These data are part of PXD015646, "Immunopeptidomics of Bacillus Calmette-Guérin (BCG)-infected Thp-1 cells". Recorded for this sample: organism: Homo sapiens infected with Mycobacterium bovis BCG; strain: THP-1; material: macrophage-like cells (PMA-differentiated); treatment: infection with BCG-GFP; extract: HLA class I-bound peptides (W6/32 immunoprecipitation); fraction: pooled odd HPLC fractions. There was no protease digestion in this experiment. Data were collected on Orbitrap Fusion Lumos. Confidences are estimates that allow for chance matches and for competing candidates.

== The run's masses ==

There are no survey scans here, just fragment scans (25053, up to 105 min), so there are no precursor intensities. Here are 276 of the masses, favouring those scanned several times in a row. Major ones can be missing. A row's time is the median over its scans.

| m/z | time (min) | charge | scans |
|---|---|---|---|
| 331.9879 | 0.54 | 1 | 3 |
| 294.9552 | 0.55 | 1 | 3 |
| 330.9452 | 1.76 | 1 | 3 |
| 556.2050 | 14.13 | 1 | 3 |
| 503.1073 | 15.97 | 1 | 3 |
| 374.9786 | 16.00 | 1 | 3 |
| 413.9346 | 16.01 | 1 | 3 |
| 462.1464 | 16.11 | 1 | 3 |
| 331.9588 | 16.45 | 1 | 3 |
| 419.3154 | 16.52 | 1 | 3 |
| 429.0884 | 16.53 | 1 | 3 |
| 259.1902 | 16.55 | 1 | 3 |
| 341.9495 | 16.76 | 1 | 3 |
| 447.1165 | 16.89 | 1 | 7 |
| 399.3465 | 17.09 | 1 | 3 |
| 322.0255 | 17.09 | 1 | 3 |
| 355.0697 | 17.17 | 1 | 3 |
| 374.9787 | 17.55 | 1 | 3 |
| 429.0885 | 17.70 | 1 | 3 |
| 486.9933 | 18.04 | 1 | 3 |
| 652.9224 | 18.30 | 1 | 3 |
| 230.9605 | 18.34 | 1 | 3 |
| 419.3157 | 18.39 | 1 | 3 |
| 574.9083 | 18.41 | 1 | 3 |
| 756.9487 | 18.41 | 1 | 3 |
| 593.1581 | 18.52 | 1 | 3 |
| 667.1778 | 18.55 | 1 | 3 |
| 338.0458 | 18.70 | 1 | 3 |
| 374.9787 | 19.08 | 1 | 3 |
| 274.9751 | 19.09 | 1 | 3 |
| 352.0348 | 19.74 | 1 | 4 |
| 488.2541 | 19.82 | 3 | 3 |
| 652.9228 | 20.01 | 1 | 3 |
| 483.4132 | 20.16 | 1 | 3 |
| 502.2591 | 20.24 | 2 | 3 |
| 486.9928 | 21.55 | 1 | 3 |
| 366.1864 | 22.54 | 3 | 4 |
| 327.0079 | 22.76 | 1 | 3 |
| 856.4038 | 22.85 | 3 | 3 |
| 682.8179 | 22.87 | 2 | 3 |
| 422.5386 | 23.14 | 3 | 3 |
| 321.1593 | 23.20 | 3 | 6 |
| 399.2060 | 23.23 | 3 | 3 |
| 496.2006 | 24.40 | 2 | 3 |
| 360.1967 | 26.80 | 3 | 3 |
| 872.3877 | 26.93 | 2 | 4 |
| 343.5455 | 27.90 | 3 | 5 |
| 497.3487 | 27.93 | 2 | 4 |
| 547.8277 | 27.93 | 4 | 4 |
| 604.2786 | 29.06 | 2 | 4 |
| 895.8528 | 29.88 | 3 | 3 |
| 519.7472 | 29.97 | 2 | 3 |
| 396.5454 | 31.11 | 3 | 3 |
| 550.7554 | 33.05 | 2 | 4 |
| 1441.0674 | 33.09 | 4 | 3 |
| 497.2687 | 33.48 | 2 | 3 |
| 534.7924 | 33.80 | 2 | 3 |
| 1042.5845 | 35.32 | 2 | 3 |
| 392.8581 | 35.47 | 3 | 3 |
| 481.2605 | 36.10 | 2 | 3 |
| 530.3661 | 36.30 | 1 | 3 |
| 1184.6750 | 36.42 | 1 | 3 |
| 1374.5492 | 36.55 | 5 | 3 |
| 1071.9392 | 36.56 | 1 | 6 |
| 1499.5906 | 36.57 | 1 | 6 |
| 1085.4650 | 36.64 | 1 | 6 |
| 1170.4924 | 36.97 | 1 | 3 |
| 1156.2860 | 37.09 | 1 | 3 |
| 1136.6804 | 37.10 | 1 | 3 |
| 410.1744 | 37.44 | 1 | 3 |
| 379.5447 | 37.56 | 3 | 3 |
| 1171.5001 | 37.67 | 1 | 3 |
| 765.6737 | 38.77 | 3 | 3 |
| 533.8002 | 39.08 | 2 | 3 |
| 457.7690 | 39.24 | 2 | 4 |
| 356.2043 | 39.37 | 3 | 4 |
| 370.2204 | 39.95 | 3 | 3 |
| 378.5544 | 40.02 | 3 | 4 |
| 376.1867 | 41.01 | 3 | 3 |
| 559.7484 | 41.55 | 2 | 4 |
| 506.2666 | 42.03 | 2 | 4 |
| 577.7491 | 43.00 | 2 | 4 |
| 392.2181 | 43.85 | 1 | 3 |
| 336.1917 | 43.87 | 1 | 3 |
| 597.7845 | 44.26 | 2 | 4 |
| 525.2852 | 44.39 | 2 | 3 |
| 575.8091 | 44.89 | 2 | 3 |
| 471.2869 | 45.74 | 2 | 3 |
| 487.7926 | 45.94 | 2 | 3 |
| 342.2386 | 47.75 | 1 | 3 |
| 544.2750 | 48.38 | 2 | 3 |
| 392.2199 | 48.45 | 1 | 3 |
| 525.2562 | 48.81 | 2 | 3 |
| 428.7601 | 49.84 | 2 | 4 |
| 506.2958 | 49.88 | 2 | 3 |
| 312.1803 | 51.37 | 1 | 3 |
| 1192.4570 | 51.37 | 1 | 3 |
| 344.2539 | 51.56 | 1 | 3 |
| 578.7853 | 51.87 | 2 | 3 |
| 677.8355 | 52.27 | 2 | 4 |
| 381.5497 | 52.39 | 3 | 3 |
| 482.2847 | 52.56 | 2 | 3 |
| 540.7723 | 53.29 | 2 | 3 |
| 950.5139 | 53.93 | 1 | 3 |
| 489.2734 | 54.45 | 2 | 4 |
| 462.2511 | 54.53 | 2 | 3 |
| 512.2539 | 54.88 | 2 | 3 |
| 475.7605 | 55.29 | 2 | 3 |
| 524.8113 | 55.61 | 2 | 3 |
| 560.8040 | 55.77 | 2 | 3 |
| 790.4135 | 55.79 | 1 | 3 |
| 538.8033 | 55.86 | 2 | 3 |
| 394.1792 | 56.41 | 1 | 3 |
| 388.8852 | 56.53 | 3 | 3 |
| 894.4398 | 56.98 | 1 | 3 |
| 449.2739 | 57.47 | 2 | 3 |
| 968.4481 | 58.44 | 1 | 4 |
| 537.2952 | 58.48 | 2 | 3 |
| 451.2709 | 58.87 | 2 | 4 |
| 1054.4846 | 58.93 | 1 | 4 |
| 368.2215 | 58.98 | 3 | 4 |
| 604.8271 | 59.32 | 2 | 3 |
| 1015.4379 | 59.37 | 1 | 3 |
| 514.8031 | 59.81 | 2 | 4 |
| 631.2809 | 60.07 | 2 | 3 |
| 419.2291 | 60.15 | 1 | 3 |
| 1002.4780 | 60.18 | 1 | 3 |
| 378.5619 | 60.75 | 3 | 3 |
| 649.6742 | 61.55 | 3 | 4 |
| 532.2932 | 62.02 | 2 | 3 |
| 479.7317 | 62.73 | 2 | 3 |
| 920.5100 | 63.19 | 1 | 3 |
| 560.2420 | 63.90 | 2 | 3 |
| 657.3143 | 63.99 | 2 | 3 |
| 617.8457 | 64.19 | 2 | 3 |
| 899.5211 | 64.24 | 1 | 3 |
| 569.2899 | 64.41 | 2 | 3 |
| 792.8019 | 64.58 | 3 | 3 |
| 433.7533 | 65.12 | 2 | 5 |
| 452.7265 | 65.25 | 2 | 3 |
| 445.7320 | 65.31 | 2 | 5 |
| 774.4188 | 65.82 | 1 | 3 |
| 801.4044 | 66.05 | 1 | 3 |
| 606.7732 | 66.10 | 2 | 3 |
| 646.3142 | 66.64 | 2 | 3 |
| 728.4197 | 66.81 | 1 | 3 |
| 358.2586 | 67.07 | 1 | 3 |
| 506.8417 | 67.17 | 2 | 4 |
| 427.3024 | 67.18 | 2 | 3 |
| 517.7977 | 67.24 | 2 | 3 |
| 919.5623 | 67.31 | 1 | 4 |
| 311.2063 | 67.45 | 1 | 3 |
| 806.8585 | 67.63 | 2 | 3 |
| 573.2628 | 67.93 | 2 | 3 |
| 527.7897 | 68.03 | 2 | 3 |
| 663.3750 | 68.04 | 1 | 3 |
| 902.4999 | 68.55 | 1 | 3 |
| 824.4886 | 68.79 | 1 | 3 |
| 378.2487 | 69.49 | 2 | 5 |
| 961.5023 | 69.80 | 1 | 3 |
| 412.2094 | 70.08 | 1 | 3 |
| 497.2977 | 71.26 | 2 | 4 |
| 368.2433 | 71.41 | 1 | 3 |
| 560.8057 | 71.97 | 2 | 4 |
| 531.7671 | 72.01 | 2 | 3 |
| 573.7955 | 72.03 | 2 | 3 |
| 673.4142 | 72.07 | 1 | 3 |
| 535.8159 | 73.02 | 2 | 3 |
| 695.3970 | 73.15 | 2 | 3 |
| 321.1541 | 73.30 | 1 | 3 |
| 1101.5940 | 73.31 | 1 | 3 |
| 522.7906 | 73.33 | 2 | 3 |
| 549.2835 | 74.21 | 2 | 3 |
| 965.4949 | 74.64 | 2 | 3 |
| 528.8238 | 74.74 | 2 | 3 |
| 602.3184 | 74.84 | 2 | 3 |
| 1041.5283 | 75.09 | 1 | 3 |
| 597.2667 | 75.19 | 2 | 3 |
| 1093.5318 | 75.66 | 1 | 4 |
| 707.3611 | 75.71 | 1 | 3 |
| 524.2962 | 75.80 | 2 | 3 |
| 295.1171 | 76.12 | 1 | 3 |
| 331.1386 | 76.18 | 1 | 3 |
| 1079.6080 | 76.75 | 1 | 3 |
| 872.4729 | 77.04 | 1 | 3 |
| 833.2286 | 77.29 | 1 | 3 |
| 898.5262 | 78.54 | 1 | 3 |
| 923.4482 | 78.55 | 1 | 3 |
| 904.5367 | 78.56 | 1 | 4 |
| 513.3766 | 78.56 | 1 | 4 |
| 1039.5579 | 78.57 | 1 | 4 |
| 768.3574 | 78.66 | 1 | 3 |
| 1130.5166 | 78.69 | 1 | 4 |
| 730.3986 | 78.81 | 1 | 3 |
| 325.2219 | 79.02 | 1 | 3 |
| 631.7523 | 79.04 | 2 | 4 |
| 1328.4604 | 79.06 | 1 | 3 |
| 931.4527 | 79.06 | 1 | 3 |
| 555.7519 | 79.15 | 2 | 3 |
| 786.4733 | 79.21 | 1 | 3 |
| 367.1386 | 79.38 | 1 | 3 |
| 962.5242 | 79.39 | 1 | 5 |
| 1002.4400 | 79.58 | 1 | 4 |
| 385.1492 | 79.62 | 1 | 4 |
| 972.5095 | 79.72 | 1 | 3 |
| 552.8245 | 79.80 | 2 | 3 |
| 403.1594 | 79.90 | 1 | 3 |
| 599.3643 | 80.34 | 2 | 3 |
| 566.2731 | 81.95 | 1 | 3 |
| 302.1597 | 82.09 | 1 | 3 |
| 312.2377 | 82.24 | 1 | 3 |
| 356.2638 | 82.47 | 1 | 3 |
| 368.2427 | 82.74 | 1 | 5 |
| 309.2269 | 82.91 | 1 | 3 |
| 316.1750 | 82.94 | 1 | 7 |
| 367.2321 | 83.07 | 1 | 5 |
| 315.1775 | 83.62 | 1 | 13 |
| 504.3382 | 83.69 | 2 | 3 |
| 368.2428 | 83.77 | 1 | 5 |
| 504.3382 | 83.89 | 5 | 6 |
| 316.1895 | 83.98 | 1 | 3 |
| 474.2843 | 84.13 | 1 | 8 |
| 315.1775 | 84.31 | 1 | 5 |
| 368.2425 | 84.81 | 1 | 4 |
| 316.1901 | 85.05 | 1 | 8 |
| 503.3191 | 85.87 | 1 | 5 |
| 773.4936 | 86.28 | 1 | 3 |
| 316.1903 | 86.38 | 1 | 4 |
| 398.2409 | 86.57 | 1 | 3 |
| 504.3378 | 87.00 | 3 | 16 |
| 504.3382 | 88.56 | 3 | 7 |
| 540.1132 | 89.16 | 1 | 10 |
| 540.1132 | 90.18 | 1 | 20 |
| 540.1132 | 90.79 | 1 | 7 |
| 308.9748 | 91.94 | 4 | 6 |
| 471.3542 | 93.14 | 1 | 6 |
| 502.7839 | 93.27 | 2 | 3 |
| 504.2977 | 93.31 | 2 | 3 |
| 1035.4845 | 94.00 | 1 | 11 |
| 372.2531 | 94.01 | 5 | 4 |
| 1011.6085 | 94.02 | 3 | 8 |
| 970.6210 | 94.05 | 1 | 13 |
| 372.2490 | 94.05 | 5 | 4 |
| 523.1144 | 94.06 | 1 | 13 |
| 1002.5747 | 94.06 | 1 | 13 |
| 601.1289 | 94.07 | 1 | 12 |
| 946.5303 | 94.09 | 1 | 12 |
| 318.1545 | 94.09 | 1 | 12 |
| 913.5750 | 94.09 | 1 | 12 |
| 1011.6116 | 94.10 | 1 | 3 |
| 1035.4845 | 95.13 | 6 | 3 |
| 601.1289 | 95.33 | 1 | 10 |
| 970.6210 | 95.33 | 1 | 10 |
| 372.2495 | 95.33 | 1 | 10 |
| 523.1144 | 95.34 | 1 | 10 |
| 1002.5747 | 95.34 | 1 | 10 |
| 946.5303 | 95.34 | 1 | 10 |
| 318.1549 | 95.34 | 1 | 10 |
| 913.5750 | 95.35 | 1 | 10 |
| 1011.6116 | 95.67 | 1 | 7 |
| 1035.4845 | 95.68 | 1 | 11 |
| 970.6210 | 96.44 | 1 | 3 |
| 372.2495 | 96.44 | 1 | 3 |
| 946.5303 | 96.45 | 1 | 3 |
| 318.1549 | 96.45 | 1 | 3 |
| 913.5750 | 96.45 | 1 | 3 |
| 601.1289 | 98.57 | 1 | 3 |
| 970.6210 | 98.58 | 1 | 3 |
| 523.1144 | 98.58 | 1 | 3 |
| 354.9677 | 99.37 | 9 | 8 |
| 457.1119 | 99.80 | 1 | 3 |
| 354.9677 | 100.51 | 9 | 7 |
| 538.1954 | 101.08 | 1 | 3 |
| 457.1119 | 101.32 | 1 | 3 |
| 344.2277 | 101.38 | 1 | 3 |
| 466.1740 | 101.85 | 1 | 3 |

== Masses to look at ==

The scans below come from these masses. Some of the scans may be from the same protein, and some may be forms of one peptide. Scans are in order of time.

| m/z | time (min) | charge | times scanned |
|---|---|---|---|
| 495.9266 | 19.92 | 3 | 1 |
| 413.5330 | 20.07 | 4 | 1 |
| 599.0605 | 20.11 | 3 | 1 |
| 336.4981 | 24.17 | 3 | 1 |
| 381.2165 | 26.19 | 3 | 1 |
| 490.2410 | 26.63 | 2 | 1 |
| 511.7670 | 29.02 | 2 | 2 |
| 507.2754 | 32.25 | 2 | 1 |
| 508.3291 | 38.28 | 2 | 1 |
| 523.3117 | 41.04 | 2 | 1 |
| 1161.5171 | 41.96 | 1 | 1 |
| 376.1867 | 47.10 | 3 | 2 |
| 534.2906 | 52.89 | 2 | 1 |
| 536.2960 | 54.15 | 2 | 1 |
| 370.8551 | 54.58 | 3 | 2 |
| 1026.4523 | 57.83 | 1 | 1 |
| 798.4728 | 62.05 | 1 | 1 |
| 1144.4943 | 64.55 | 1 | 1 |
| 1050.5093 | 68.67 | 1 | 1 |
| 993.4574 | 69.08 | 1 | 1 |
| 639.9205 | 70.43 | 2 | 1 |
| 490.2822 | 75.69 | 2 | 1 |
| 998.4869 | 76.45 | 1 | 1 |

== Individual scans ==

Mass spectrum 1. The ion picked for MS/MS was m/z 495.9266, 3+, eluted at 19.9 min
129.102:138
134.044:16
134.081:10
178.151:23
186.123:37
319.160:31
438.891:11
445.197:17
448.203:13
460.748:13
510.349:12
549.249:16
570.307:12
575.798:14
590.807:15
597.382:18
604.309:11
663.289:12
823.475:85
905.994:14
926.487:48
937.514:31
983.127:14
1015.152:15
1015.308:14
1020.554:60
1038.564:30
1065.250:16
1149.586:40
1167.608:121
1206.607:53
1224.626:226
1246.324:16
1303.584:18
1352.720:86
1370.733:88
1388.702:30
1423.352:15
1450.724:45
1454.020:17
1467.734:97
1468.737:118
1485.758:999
Rank 1: PKRKSPENTEGKD, confident, 99%
Protein: High mobility group nucleosome-binding domain-containing protein 3 (HMGN3, Q15651, Homo sapiens)
Peaks accounted for: 134.044 (y1), 319.160 (y3), 445.197 (y8++), 448.203 (y4), 460.748 (b8-NH3++), 510.349 (b4), 549.249 (y5), 575.798 (b10-NH3++), 597.382 (b5), 604.309 (b11-NH3++), 663.289 (y6), 823.475 (b7), 937.514 (b8), 1020.554 (b9-H2O), 1038.564 (b9), 1149.586 (b10-H2O), 1167.608 (b10), 1206.607 (b11-H2O), 1224.626 (b11), 1352.720 (b12), 1388.702 (y12), 1485.758 (p)

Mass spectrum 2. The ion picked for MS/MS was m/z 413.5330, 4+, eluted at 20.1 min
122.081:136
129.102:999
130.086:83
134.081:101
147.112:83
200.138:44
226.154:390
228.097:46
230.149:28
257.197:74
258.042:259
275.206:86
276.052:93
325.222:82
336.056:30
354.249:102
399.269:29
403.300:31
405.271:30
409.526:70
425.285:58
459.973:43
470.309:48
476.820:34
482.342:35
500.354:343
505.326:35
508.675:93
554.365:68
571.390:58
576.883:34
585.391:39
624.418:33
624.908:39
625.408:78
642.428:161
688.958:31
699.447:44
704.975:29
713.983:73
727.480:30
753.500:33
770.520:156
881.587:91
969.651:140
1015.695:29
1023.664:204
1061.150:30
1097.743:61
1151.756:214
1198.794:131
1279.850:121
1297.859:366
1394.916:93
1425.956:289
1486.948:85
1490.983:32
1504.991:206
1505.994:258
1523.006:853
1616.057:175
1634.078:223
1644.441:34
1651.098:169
Rank 1: KPKVTKAKKAAPKKK, confident, 99%
Protein: Histone H1.3 (H1-3, P16402, Homo sapiens)
Peaks accounted for: 129.102 (y1-H2O), 130.086 (y1-NH3), 147.112 (y1), 200.138 (KA internal), 226.154 (b2), 230.149 (TK internal), 257.197 (y2-H2O), 275.206 (y2), 325.222 (y12++++), 354.249 (b3), 399.269 (AKKA internal), 403.300 (y3), 425.285 (APKK internal), 476.820 (y9-NH3++), 482.342 (y4-H2O), 500.354 (y4), 554.365 (b5), 571.390 (y5), 624.908 (b12++), 642.428 (y6), 688.958 (b13++), 704.975 (y13-NH3++), 753.500 (b7), 770.520 (y7), 881.587 (b8), 969.651 (y9), 1097.743 (y10), 1151.756 (b11), 1198.794 (y11), 1279.850 (y12-H2O), 1297.859 (y12), 1425.956 (y13), 1504.991 (b14), 1505.994 (y14-NH3), 1523.006 (y14), 1651.098 (p)

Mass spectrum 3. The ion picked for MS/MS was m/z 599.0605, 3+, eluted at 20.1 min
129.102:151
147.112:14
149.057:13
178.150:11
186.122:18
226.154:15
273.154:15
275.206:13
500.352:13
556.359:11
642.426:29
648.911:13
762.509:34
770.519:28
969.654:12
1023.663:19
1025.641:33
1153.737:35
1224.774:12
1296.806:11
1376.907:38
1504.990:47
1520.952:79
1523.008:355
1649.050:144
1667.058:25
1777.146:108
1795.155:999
Compared with scan 2, the neutral mass is about 144.06 Da heavier. The peaks in common include that scan's y1, y2, y4, y6, y7, y9 and y14. Shifted by that mass: that scan's b8 to 1025.641 (b10 here), b14 to 1649.050 (b16 here).
Rank 1: SGKPKVTKAKKAAPKKK, confident, 98%
Protein: Histone H1.3 (H1-3, P16402, Homo sapiens)
Peaks accounted for: 129.102 (y1-H2O), 147.112 (y1), 273.154 (b3), 275.206 (y2), 500.352 (y4), 642.426 (y6), 770.519 (y7), 969.654 (y9), 1025.641 (b10), 1153.737 (b11), 1224.774 (b12), 1504.990 (y14-H2O), 1520.952 (b15), 1523.008 (y14), 1649.050 (b16), 1795.155 (p)

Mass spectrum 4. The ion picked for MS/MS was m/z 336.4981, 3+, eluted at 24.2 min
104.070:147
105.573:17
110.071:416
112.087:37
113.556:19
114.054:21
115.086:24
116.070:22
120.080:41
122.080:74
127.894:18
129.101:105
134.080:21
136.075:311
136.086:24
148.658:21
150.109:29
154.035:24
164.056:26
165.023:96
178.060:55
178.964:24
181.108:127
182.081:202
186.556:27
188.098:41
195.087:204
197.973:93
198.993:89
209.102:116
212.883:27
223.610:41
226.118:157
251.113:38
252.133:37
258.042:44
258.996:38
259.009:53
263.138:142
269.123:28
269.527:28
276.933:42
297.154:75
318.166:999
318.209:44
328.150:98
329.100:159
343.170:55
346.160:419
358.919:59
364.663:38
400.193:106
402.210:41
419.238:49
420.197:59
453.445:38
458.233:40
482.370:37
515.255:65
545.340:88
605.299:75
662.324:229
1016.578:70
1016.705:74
Rank 1: HAHGGERPF, confident, 99%
Protein: Zinc finger protein 786 (ZNF786, Q8N393, Homo sapiens)
Peaks accounted for: 110.071 (imm. H), 112.087 (imm. R-NH3), 120.080 (imm. F), 181.108 (a2), 195.087 (HG internal), 209.102 (b2), 263.138 (y2), 318.166 (a3), 328.150 (b3-H2O), 343.170 (GER internal), 346.160 (b3), 364.663 (b7-NH3++), 400.193 (y7++), 402.210 (y3-NH3), 419.238 (y3), 605.299 (y5), 662.324 (y6)

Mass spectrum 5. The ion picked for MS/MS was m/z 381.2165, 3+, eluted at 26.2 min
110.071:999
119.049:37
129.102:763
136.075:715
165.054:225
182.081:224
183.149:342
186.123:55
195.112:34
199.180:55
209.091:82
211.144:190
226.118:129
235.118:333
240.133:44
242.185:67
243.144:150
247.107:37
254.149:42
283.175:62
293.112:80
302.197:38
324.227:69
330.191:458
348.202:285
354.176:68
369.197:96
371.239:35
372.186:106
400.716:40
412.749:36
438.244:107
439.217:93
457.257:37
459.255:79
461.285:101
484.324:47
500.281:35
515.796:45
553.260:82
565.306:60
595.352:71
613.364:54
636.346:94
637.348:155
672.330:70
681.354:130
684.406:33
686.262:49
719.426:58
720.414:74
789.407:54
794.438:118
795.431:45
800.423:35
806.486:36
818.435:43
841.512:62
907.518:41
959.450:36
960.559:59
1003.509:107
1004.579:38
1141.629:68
Rank 1: HPILKNKEY, confident, 99%
Protein: Pecanex-like protein 2 (PCNX2, A6NKB5, Homo sapiens)
Peaks accounted for: 110.071 (imm. H), 136.075 (imm. Y), 182.081 (y1), 183.149 (PI-CO internal), 211.144 (PI internal), 235.118 (b2), 242.185 (LK internal), 243.144 (KN internal), 293.112 (y2-H2O), 324.227 (PIL internal), 330.191 (b3-H2O), 348.202 (b3), 354.176 (NKE-H2O internal), 371.239 (KNK internal), 372.186 (NKE internal), 439.217 (y3), 461.285 (b4), 484.324 (LKNK internal), 500.281 (KNKE internal), 553.260 (y4), 681.354 (y5), 794.438 (y6), 907.518 (y7), 960.559 (b8), 1004.579 (y8), 1141.629 (p)

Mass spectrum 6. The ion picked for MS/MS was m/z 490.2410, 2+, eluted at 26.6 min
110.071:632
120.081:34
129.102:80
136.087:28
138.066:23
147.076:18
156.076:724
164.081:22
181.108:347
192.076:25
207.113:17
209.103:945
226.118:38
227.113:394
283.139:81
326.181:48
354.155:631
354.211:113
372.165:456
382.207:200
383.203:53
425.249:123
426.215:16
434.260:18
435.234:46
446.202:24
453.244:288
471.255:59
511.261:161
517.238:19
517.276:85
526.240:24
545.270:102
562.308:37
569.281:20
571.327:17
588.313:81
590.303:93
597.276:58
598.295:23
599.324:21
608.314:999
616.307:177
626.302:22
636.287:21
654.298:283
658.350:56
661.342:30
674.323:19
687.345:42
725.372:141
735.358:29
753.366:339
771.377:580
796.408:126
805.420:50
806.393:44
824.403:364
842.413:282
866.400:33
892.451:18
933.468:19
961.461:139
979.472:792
Rank 1: HAYPGAGVAH, confident, 99%
Protein: Transcription factor MafB (MAFB, Q9Y5Q3, Homo sapiens)
Peaks accounted for: 110.071 (imm. H), 138.066 (y1-H2O), 156.076 (y1), 181.108 (a2), 209.103 (b2), 226.118 (PGA internal), 227.113 (y2), 283.139 (PGAG internal), 326.181 (y3), 354.155 (b3-H2O), 372.165 (b3), 382.207 (PGAGV internal), 383.203 (y4), 453.244 (PGAGVA internal), 511.261 (y6), 526.240 (b5), 569.281 (a6), 597.276 (b6), 608.314 (y7), 626.302 (a7), 636.287 (b7-H2O), 654.298 (b7), 725.372 (a8), 735.358 (b8-H2O), 753.366 (b8), 771.377 (y8), 796.408 (a9), 806.393 (b9-H2O), 824.403 (b9), 842.413 (y9), 979.472 (p)

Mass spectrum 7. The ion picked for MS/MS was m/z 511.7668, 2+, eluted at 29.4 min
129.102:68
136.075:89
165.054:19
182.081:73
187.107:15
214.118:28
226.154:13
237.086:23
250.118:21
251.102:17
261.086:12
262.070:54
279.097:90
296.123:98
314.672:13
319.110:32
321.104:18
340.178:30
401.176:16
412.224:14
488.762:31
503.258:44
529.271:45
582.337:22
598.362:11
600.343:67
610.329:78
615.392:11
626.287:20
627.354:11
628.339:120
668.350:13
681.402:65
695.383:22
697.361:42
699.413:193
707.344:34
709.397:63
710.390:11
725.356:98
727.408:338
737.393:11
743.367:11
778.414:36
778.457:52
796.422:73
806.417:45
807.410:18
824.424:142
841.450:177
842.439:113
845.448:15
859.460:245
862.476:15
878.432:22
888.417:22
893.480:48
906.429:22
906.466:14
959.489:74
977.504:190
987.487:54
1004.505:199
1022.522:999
Rank 1: EDRKVVNY, confident, 99%
Protein: TELO2-interacting protein 2 (TTI2, Q6NXR4, Homo sapiens)
Peaks accounted for: 136.075 (imm. Y), 182.081 (y1), 279.097 (y2-NH3), 296.123 (y2), 314.672 (b5++), 401.176 (b3), 412.224 (b7-H2O++), 529.271 (b4), 600.343 (a5), 610.329 (b5-H2O), 628.339 (b5), 699.413 (a6), 709.397 (b6-H2O), 727.408 (b6), 778.457 (y6), 824.424 (b7-NH3), 841.450 (b7), 893.480 (y7), 1022.522 (p)

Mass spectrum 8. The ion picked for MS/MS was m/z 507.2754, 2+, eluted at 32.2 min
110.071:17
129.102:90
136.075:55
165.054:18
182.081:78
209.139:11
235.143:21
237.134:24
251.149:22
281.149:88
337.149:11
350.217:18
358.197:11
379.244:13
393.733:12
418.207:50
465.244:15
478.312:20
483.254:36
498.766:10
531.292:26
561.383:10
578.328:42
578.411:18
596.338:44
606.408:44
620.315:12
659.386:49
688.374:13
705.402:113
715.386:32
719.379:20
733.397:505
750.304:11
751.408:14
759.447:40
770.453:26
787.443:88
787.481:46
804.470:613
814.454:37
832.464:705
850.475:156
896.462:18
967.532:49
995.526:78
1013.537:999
Rank 1: (pyro)-QDKKIHVY, confident, 99%
Protein: 14 kDa phosphohistidine phosphatase (PHPT1, Q9NRX4, Homo sapiens)
Peaks accounted for: 110.071 (imm. H), 136.075 (imm. Y), 182.081 (y1), 209.139 (HV-CO internal), 237.134 (HV internal), 251.149 (IH internal), 281.149 (y2), 337.149 (b3-H2O), 350.217 (IHV internal), 358.197 (b6-H2O++), 379.244 (KIH internal), 418.207 (y3), 465.244 (b4-H2O), 478.312 (KIHV internal), 483.254 (b4), 531.292 (y4), 578.328 (b5-H2O), 596.338 (b5), 659.386 (y5), 705.402 (a6), 715.386 (b6-H2O), 733.397 (b6), 770.453 (y6-NH3), 787.481 (y6), 804.470 (a7), 814.454 (b7-H2O), 832.464 (b7), 1013.537 (p)

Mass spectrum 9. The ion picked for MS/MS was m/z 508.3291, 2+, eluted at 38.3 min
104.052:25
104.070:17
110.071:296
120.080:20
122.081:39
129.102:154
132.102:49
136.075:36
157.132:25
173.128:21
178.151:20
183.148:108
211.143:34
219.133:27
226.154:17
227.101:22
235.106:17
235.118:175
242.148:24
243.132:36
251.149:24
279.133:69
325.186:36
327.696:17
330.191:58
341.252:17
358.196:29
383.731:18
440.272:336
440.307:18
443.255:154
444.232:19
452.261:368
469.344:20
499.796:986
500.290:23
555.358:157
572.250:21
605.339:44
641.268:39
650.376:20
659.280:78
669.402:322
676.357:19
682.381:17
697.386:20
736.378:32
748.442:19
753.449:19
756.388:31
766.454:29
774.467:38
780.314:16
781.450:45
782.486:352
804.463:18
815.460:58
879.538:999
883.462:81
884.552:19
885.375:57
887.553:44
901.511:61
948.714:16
Rank 1: KLVKSISQL, probable, 90%
Protein: Signal transducer and activator of transcription 2 (STAT2, P52630, Homo sapiens)
Peaks accounted for: 132.102 (y1), 242.148 (y2-H2O), 243.132 (y2-NH3), 341.252 (b3), 469.344 (b4), 774.467 (y7), 884.552 (b8), 887.553 (y8)
Probably co-isolated: HPINPRVAL (2+, m/z 508.80): 235.118 (b2), 555.358 (y5), 669.402 (y6), 782.486 (y7), 879.538 (y8)

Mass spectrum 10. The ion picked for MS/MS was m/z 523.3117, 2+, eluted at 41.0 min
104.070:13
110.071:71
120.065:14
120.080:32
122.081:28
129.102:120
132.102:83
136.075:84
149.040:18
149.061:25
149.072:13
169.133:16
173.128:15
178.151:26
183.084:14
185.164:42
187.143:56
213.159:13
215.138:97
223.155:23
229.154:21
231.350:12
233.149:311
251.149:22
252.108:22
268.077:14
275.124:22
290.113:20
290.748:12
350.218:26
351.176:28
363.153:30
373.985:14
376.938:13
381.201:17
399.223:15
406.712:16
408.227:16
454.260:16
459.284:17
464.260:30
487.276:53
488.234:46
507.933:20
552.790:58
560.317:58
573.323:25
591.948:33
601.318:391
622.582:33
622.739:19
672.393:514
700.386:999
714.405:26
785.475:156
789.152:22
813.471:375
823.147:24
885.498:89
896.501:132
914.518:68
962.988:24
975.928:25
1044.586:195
Rank 1: VLHHNVITL, confident, 99%
Protein: Death-associated protein kinase 2 (DAPK2, Q9UIK4, Homo sapiens)
Peaks accounted for: 110.071 (imm. H), 132.102 (y1), 185.164 (a2), 213.159 (b2), 215.138 (y2-H2O), 223.155 (LH-CO internal), 233.149 (y2), 251.149 (LH internal), 252.108 (HN internal), 275.124 (HH internal), 350.218 (b3), 351.176 (HNV internal), 408.227 (y7-H2O++), 459.284 (a4), 464.260 (HNVI internal), 487.276 (b4), 488.234 (HHNV internal), 573.323 (a5), 601.318 (b5), 672.393 (a6), 700.386 (b6), 785.475 (a7), 813.471 (b7), 896.501 (b8-H2O), 914.518 (b8)

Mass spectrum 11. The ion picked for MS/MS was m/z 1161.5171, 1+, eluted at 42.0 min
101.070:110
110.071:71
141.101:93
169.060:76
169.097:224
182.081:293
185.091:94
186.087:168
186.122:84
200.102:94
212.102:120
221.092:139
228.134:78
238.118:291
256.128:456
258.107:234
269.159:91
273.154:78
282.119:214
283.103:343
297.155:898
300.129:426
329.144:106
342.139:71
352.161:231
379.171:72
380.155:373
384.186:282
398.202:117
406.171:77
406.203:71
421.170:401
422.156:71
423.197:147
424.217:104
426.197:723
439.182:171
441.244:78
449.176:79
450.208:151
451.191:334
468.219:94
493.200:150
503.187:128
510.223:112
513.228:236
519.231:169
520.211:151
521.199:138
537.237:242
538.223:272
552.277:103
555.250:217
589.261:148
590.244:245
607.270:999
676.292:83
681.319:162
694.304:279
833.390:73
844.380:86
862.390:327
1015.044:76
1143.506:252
Rank 1: QGNPASPAQEY, confident, 99%
Protein: Proline-serine-threonine phosphatase-interacting protein 1 (PSTPIP1, O43586, Homo sapiens)
Peaks accounted for: 101.070 (a1), 182.081 (y1), 186.087 (b2), 238.118 (PAS-H2O internal), 256.128 (PAS internal), 297.155 (PAQ internal), 300.129 (b3), 329.144 (AQE internal), 384.186 (SPAQ internal), 421.170 (y3-H2O), 424.217 (PASPA internal), 426.197 (PAQE internal), 439.182 (y3), 450.208 (b5-H2O), 451.191 (b5-NH3), 468.219 (b5), 510.223 (y4), 537.237 (b6-H2O), 538.223 (b6-NH3), 552.277 (PASPAQ internal), 555.250 (b6), 589.261 (y5-H2O), 590.244 (y5-NH3), 607.270 (y5), 676.292 (y6-H2O), 694.304 (y6), 833.390 (b9-H2O), 844.380 (y8-H2O), 862.390 (y8), 1143.506 (p-H2O)

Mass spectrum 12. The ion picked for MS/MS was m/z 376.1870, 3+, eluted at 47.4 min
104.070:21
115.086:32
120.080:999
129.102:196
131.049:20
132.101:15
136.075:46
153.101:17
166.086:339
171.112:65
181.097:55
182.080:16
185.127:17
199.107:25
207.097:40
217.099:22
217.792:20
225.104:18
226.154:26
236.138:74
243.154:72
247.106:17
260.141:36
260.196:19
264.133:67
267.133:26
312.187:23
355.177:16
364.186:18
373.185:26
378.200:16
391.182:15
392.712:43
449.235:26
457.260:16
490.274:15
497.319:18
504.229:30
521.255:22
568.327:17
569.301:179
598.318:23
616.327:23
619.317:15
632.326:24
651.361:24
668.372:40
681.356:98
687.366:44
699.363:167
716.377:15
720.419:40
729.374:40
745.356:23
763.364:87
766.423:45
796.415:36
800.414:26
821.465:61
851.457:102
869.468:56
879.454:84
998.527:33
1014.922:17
Rank 1: M(ox)PKMKMPTF, probable, 90%; else MPKM(ox)KMPTF, unlikely, 10%
These differ only in where the modification sits.
Protein: Neuroblast differentiation-associated protein AHNAK (AHNAK, Q09666, Homo sapiens)
Fragments explained for the leading candidate: 120.080 (imm. F), 166.086 (y1), 171.112 (PT-CO internal), 181.097 (b2-CH4SO), 199.107 (PT internal), 217.099 (a2), 226.154 (PK internal), 260.141 (KM internal), 267.133 (y2), 355.177 (b3-H2O), 364.186 (y3), 373.185 (b3), 391.182 (MKM internal), 504.229 (b4), 568.327 (b5-CH4SO), 616.327 (PKMKM internal), 632.326 (b5), 699.363 (b6-CH4SO), 745.356 (b6-H2O), 763.364 (b6), 796.415 (b7-CH4SO)

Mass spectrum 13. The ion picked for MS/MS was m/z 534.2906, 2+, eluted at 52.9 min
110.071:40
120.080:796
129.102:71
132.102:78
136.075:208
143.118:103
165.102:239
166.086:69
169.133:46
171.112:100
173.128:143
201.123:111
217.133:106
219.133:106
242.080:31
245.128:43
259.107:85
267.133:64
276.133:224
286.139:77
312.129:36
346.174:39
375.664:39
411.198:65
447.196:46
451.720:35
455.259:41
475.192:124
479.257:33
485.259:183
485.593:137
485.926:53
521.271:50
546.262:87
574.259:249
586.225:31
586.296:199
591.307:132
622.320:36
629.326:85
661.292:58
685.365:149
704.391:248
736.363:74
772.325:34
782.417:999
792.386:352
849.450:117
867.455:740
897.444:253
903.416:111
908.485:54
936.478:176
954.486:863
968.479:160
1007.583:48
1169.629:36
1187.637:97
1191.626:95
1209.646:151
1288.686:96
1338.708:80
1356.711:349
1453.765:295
Rank 1: LSYLRESSL, confident, 99%
Protein: Friend leukemia integration 1 transcription factor (FLI1, Q01543, Homo sapiens)
Peaks accounted for: 132.102 (y1), 136.075 (imm. Y), 173.128 (a2), 201.123 (b2), 219.133 (y2), 346.174 (b3-H2O), 591.307 (y5), 704.391 (y6), 849.450 (b7), 867.455 (y7), 908.485 (a8), 936.478 (b8), 954.486 (y8)

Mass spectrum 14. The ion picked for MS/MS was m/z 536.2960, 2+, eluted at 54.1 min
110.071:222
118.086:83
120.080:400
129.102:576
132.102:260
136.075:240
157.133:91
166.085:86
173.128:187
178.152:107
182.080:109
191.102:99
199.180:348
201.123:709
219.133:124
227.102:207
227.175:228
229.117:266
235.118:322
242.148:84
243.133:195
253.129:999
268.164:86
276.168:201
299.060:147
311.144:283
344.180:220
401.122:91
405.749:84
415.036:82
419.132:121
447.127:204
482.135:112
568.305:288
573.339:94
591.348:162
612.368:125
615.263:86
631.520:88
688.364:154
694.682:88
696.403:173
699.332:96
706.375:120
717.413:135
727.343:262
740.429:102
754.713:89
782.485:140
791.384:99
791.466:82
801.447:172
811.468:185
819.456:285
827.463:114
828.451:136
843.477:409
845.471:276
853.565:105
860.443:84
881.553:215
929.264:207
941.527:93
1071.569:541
Rank 1: DIFKTTIPH, confident, 99%
Protein: Brefeldin A-inhibited guanine nucleotide-exchange protein 1 (ARFGEF1, Q9Y6D6, Homo sapiens) (or a close relative)
Peaks accounted for: 110.071 (imm. H), 120.080 (imm. F), 201.123 (a2), 229.117 (b2), 235.118 (y2-H2O), 253.129 (y2), 568.305 (y5), 688.364 (b6-H2O), 696.403 (y6), 706.375 (b6), 791.466 (a7), 801.447 (b7-H2O), 819.456 (b7), 843.477 (y7)

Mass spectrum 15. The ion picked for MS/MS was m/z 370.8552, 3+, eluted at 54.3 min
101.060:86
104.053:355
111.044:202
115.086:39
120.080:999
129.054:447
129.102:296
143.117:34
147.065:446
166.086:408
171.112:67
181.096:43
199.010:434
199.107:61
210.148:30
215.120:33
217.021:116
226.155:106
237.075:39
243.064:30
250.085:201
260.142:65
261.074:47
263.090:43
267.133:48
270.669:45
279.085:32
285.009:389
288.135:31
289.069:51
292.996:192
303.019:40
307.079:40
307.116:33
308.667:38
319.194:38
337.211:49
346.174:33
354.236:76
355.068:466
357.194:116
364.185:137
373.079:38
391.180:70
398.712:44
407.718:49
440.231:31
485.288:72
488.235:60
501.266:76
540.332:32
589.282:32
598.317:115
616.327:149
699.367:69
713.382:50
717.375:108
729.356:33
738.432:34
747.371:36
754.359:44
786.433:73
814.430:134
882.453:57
Against scan 12, this peptide measures about 16.00 Da lighter. Shared peaks include that scan's y1, y2 and y3. Moved by the same mass: that scan's b3 to 357.194, b4 to 488.235, b5 to 616.327, b6 to 747.371.
Rank 1: MPKMKMPTF, confident, 99%
Protein: Neuroblast differentiation-associated protein AHNAK (AHNAK, Q09666, Homo sapiens)
Peaks accounted for: 104.053 (imm. M), 120.080 (imm. F), 166.086 (y1), 267.133 (y2), 308.667 (b5++), 346.174 (y3-H2O), 357.194 (b3), 364.185 (y3), 391.180 (MKM internal), 485.288 (PKMK internal), 488.235 (b4), 598.317 (b5-H2O), 616.327 (b5), 713.382 (PKMKMP internal), 729.356 (b6-H2O), 747.371 (b6), 754.359 (y6), 882.453 (y7)

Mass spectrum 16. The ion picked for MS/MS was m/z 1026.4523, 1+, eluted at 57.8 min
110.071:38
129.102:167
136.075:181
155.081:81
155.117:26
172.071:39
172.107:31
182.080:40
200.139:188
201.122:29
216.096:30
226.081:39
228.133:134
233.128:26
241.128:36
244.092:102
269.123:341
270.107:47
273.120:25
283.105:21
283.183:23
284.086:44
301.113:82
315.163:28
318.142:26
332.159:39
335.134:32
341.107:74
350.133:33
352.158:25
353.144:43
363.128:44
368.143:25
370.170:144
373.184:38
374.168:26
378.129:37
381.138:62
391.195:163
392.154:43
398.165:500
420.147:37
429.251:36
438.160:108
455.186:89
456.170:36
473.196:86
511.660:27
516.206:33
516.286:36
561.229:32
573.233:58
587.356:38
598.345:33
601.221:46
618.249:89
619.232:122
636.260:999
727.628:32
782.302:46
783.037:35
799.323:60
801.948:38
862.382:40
Rank 1: NLYPGNEGY, confident, 98%
Protein: Transcription factor SPT20 homolog (SUPT20H, Q8NEM7, Homo sapiens)
Peaks accounted for: 136.075 (imm. Y), 182.080 (y1), 200.139 (a2), 228.133 (b2), 269.123 (PGN internal), 283.105 (GNE-H2O internal), 301.113 (GNE internal), 318.142 (YPG internal), 350.133 (y3-H2O), 368.143 (y3), 391.195 (b3), 398.165 (PGNE internal), 455.186 (PGNEG internal), 618.249 (y6-H2O), 619.232 (y6-NH3), 636.260 (y6), 782.302 (y7-NH3), 799.323 (y7)

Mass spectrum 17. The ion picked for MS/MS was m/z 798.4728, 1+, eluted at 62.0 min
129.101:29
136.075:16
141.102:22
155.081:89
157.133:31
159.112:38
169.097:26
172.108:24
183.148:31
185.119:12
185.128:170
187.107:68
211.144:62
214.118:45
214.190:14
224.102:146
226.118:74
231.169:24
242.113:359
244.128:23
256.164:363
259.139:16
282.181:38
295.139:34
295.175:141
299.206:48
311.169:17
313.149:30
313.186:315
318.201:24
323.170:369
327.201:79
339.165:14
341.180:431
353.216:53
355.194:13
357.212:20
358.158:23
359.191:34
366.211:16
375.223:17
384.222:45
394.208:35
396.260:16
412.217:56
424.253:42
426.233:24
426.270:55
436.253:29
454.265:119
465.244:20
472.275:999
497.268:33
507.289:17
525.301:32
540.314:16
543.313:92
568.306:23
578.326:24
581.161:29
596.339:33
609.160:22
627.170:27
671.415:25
Rank 1: LAAAPGSVL, possible, 55%; else LAAAPTAAI, possible, 40%
More than one peptide fits the precursor and some of the fragments.
Protein: Oligodendrocyte transcription factor 1 (OLIG1, Q8TAK6, Homo sapiens), if the peptide is right
Fragments explained for the leading candidate: 157.133 (a2), 185.128 (b2), 214.118 (AAA internal), 224.102 (PGS-H2O internal), 226.118 (APG internal), 231.169 (y2), 242.113 (PGS internal), 244.128 (GSV internal), 256.164 (b3), 299.206 (a4), 311.169 (AAAP internal), 313.149 (APGS internal), 318.201 (y3), 327.201 (b4), 341.180 (PGSV internal), 357.212 (y4-H2O), 375.223 (y4), 396.260 (a5), 424.253 (b5), 454.265 (y5-H2O), 472.275 (y5), 525.301 (y6-H2O), 540.314 (a7), 543.313 (y6), 568.306 (b7), 596.339 (y7-H2O)

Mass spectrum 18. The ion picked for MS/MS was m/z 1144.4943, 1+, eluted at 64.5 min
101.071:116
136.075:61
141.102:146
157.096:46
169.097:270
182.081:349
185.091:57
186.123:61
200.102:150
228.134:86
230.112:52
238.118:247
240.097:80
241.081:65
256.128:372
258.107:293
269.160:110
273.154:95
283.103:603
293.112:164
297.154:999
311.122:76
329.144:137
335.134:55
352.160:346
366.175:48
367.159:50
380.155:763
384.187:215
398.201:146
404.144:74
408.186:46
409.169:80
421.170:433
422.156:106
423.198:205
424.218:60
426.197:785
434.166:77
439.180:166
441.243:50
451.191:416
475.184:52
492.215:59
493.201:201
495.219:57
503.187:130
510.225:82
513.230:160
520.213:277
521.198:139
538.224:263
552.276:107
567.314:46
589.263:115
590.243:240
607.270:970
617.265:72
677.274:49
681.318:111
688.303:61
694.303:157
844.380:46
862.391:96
Compared with scan 11, the neutral mass is about 17.02 Da lighter. Recurring here: scan 11's y1, y3, y5, y6 and y8. Shifted by that mass: that scan's b3 to 283.103, b5 to 451.191, b6 to 538.224.
Rank 1: (pyro)-QGNPASPAQEY, confident, 99%
Protein: Proline-serine-threonine phosphatase-interacting protein 1 (PSTPIP1, O43586, Homo sapiens)
Peaks accounted for: 101.071 (imm. Q), 136.075 (imm. Y), 141.102 (PA-CO internal), 157.096 (SP-CO internal), 169.097 (PA internal), 182.081 (y1), 185.091 (SP internal), 200.102 (AQ internal), 230.112 (QE-CO internal), 238.118 (PAS-H2O internal), 240.097 (QE-H2O internal), 256.128 (PAS internal), 258.107 (QE internal), 283.103 (b3), 293.112 (y2-H2O), 297.154 (PAQ internal), 311.122 (y2), 329.144 (AQE internal), 352.160 (a4), 380.155 (b4), 384.187 (SPAQ internal), 421.170 (y3-H2O), 423.198 (a5), 424.218 (PASPA internal), 426.197 (PAQE internal), 434.166 (b5-NH3), 439.180 (y3), 451.191 (b5), 520.213 (b6-H2O), 521.198 (b6-NH3), 538.224 (b6), 552.276 (PASPAQ internal), 589.263 (y5-H2O), 590.243 (y5-NH3), 607.270 (y5), 617.265 (b7-H2O), 677.274 (y6-NH3), 688.303 (b8-H2O), 694.303 (y6), 844.380 (y8-H2O), 862.391 (y8)

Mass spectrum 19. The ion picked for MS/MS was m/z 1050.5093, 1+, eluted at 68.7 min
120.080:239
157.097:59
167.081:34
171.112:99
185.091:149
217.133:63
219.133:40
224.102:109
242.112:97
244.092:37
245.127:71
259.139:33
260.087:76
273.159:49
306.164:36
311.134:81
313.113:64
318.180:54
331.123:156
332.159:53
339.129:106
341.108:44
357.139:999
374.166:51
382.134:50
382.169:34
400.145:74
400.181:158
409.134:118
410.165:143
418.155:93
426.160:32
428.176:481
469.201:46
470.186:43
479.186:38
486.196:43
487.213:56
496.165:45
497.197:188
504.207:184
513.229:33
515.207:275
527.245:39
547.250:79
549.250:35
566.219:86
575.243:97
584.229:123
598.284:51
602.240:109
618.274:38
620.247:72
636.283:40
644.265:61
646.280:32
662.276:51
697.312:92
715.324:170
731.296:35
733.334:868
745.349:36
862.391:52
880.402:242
Rank 1: VAFPSGDASSL, confident, 99%
Protein: DmX-like protein 2 (DMXL2, Q8TDJ6, Homo sapiens)
Peaks accounted for: 120.080 (imm. F), 171.112 (b2), 219.133 (y2), 224.102 (PSG-H2O internal), 242.112 (PSG internal), 244.092 (GDA internal), 260.087 (SGD internal), 306.164 (y3), 318.180 (b3), 331.123 (SGDA internal), 332.159 (FPS internal), 357.139 (PSGD internal), 428.176 (PSGDA internal), 515.207 (PSGDAS internal), 549.250 (y6), 618.274 (y7-H2O), 636.283 (y7), 715.324 (y8-H2O), 733.334 (y8), 745.349 (b8), 862.391 (y9-H2O), 880.402 (y9)

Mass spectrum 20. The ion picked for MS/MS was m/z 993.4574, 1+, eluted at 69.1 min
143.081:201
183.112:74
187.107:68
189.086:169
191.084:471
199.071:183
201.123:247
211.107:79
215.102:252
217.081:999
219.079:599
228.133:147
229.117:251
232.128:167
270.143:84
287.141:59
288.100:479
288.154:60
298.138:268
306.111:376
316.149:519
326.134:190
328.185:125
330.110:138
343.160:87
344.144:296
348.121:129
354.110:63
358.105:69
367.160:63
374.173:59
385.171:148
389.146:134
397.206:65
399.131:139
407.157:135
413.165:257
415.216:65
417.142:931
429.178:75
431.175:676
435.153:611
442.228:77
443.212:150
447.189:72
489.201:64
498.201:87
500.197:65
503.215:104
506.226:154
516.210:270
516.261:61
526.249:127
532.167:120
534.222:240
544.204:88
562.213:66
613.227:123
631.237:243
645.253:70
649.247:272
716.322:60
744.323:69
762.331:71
Rank 1: SMSEVDLNV, confident, 99%
Protein: Neuroblast differentiation-associated protein AHNAK (AHNAK, Q09666, Homo sapiens)
Peaks accounted for: 191.084 (a2), 219.079 (b2), 232.128 (y2), 298.138 (SEV-H2O internal), 306.111 (b3), 316.149 (SEV internal), 326.134 (EVD-H2O internal), 328.185 (VDL internal), 330.110 (MSE-H2O internal), 343.160 (DLN internal), 344.144 (EVD internal), 348.121 (MSE internal), 407.157 (a4), 417.142 (b4-H2O), 431.175 (SEVD internal), 435.153 (b4), 442.228 (y4-H2O), 443.212 (y4-NH3), 447.189 (MSEV internal), 506.226 (a5), 516.210 (b5-H2O), 534.222 (b5), 631.237 (b6-H2O), 649.247 (b6), 744.323 (b7-H2O), 762.331 (b7)

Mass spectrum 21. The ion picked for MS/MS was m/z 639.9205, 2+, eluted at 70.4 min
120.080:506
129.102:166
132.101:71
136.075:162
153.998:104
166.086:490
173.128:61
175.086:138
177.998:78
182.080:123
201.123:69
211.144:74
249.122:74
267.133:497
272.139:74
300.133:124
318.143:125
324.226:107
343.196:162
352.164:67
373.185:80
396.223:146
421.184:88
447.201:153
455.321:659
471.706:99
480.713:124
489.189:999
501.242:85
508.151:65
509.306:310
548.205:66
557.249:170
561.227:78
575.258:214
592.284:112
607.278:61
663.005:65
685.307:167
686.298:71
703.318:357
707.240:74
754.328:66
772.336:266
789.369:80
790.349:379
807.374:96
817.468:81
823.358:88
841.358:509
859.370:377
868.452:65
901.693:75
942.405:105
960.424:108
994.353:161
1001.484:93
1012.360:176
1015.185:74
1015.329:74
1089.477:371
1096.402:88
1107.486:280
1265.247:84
Rank 1: none found

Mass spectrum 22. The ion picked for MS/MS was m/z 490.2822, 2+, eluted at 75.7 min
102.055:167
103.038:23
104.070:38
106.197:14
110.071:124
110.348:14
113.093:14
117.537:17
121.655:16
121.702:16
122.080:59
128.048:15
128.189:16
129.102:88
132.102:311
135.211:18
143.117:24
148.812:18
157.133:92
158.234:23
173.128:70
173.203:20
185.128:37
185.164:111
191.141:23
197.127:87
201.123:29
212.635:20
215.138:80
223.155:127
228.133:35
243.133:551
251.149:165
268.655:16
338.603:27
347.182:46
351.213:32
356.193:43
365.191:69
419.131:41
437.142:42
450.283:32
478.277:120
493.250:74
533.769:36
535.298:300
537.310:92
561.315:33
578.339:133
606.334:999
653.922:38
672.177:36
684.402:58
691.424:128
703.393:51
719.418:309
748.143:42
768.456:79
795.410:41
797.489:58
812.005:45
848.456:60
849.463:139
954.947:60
Rank 1: HINIGALEL, confident, 99%
Protein: Probable ATP-dependent RNA helicase DDX5 (DDX5, P17844, Homo sapiens)
Peaks accounted for: 102.055 (imm. E), 110.071 (imm. H), 132.102 (y1), 157.133 (AL-CO internal), 185.128 (AL internal), 223.155 (a2), 228.133 (IN internal), 243.133 (y2-H2O), 251.149 (b2), 347.182 (b3-H2O), 356.193 (NIGA internal), 365.191 (b3), 450.283 (a4), 478.277 (b4), 535.298 (b5), 578.339 (a6), 606.334 (b6), 691.424 (a7), 719.418 (b7), 848.456 (b8)

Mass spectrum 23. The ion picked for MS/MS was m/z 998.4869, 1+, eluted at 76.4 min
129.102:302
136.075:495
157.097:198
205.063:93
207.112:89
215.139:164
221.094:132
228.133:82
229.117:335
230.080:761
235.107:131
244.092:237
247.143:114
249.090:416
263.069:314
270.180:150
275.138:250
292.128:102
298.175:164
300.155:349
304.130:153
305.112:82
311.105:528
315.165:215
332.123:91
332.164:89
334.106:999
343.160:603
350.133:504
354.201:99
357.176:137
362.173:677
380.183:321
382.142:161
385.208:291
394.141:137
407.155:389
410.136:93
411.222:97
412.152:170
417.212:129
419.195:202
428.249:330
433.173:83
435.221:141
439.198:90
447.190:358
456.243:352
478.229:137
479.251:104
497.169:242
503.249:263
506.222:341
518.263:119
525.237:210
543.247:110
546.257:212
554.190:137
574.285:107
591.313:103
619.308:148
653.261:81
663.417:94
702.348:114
Rank 1: GVIDAYM(ox)TL, confident, 99%
Protein: DNA-dependent protein kinase catalytic subunit (PRKDC, P78527, Homo sapiens)
Peaks accounted for: 129.102 (a2), 136.075 (imm. Y), 157.097 (b2), 215.139 (y2-H2O), 270.180 (b3), 362.173 (y3-H2O), 380.183 (y3), 385.208 (b4), 428.249 (a5), 456.243 (b5), 479.251 (y4-CH4SO), 525.237 (y4-H2O), 543.247 (y4), 591.313 (a6), 619.308 (b6), 702.348 (b7-CH4SO)

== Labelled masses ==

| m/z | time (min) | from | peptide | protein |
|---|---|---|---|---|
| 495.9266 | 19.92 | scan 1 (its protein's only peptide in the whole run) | PKRKSPENTEGKD | HMGN3 (rests on one peptide) |
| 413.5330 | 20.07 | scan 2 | KPKVTKAKKAAPKKK | H1-3 |
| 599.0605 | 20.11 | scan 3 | SGKPKVTKAKKAAPKKK | H1-3 |
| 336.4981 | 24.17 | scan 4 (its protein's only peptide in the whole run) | HAHGGERPF | ZNF786 (rests on one peptide) |
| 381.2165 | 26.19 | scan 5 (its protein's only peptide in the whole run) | HPILKNKEY | PCNX2 (rests on one peptide) |
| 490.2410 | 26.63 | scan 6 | HAYPGAGVAH | MAFB |
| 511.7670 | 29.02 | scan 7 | EDRKVVNY | TTI2 |
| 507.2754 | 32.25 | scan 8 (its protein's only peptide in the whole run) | (pyro)-QDKKIHVY | PHPT1 (rests on one peptide) |
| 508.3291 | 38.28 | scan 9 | KLVKSISQL | STAT2 |
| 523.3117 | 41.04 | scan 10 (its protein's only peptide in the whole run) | VLHHNVITL | DAPK2 (rests on one peptide) |
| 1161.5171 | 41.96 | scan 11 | QGNPASPAQEY | PSTPIP1 |
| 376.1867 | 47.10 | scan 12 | M(ox)PKMKMPTF (site uncertain) | AHNAK |
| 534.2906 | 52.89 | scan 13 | LSYLRESSL | FLI1 |
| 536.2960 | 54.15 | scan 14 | DIFKTTIPH | ARFGEF1 (or a close relative) |
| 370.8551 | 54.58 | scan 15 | MPKMKMPTF | AHNAK |
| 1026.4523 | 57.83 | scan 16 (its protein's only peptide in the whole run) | NLYPGNEGY | SUPT20H (rests on one peptide) |
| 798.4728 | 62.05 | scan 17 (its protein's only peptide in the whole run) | LAAAPGSVL (uncertain) | OLIG1, if the peptide is right (rests on one peptide) |
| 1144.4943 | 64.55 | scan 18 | (pyro)-QGNPASPAQEY | PSTPIP1 |
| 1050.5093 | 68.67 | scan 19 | VAFPSGDASSL | DMXL2 |
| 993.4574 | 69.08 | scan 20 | SMSEVDLNV | AHNAK |
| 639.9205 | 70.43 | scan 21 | unassigned | - |
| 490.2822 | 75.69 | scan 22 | HINIGALEL | DDX5 |
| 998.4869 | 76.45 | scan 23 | GVIDAYM(ox)TL | PRKDC |

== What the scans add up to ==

- Scans 2 and 3: 2 peptides of Histone H1.3 (H1-3, P16402, Homo sapiens). These scans cover residues 205-221 of its 221 residues.
- Scans 12, 15 and 20: 2 peptides of Neuroblast differentiation-associated protein AHNAK (AHNAK, Q09666, Homo sapiens). These scans cover residues 570-578 and 628-636 of its 5890 residues.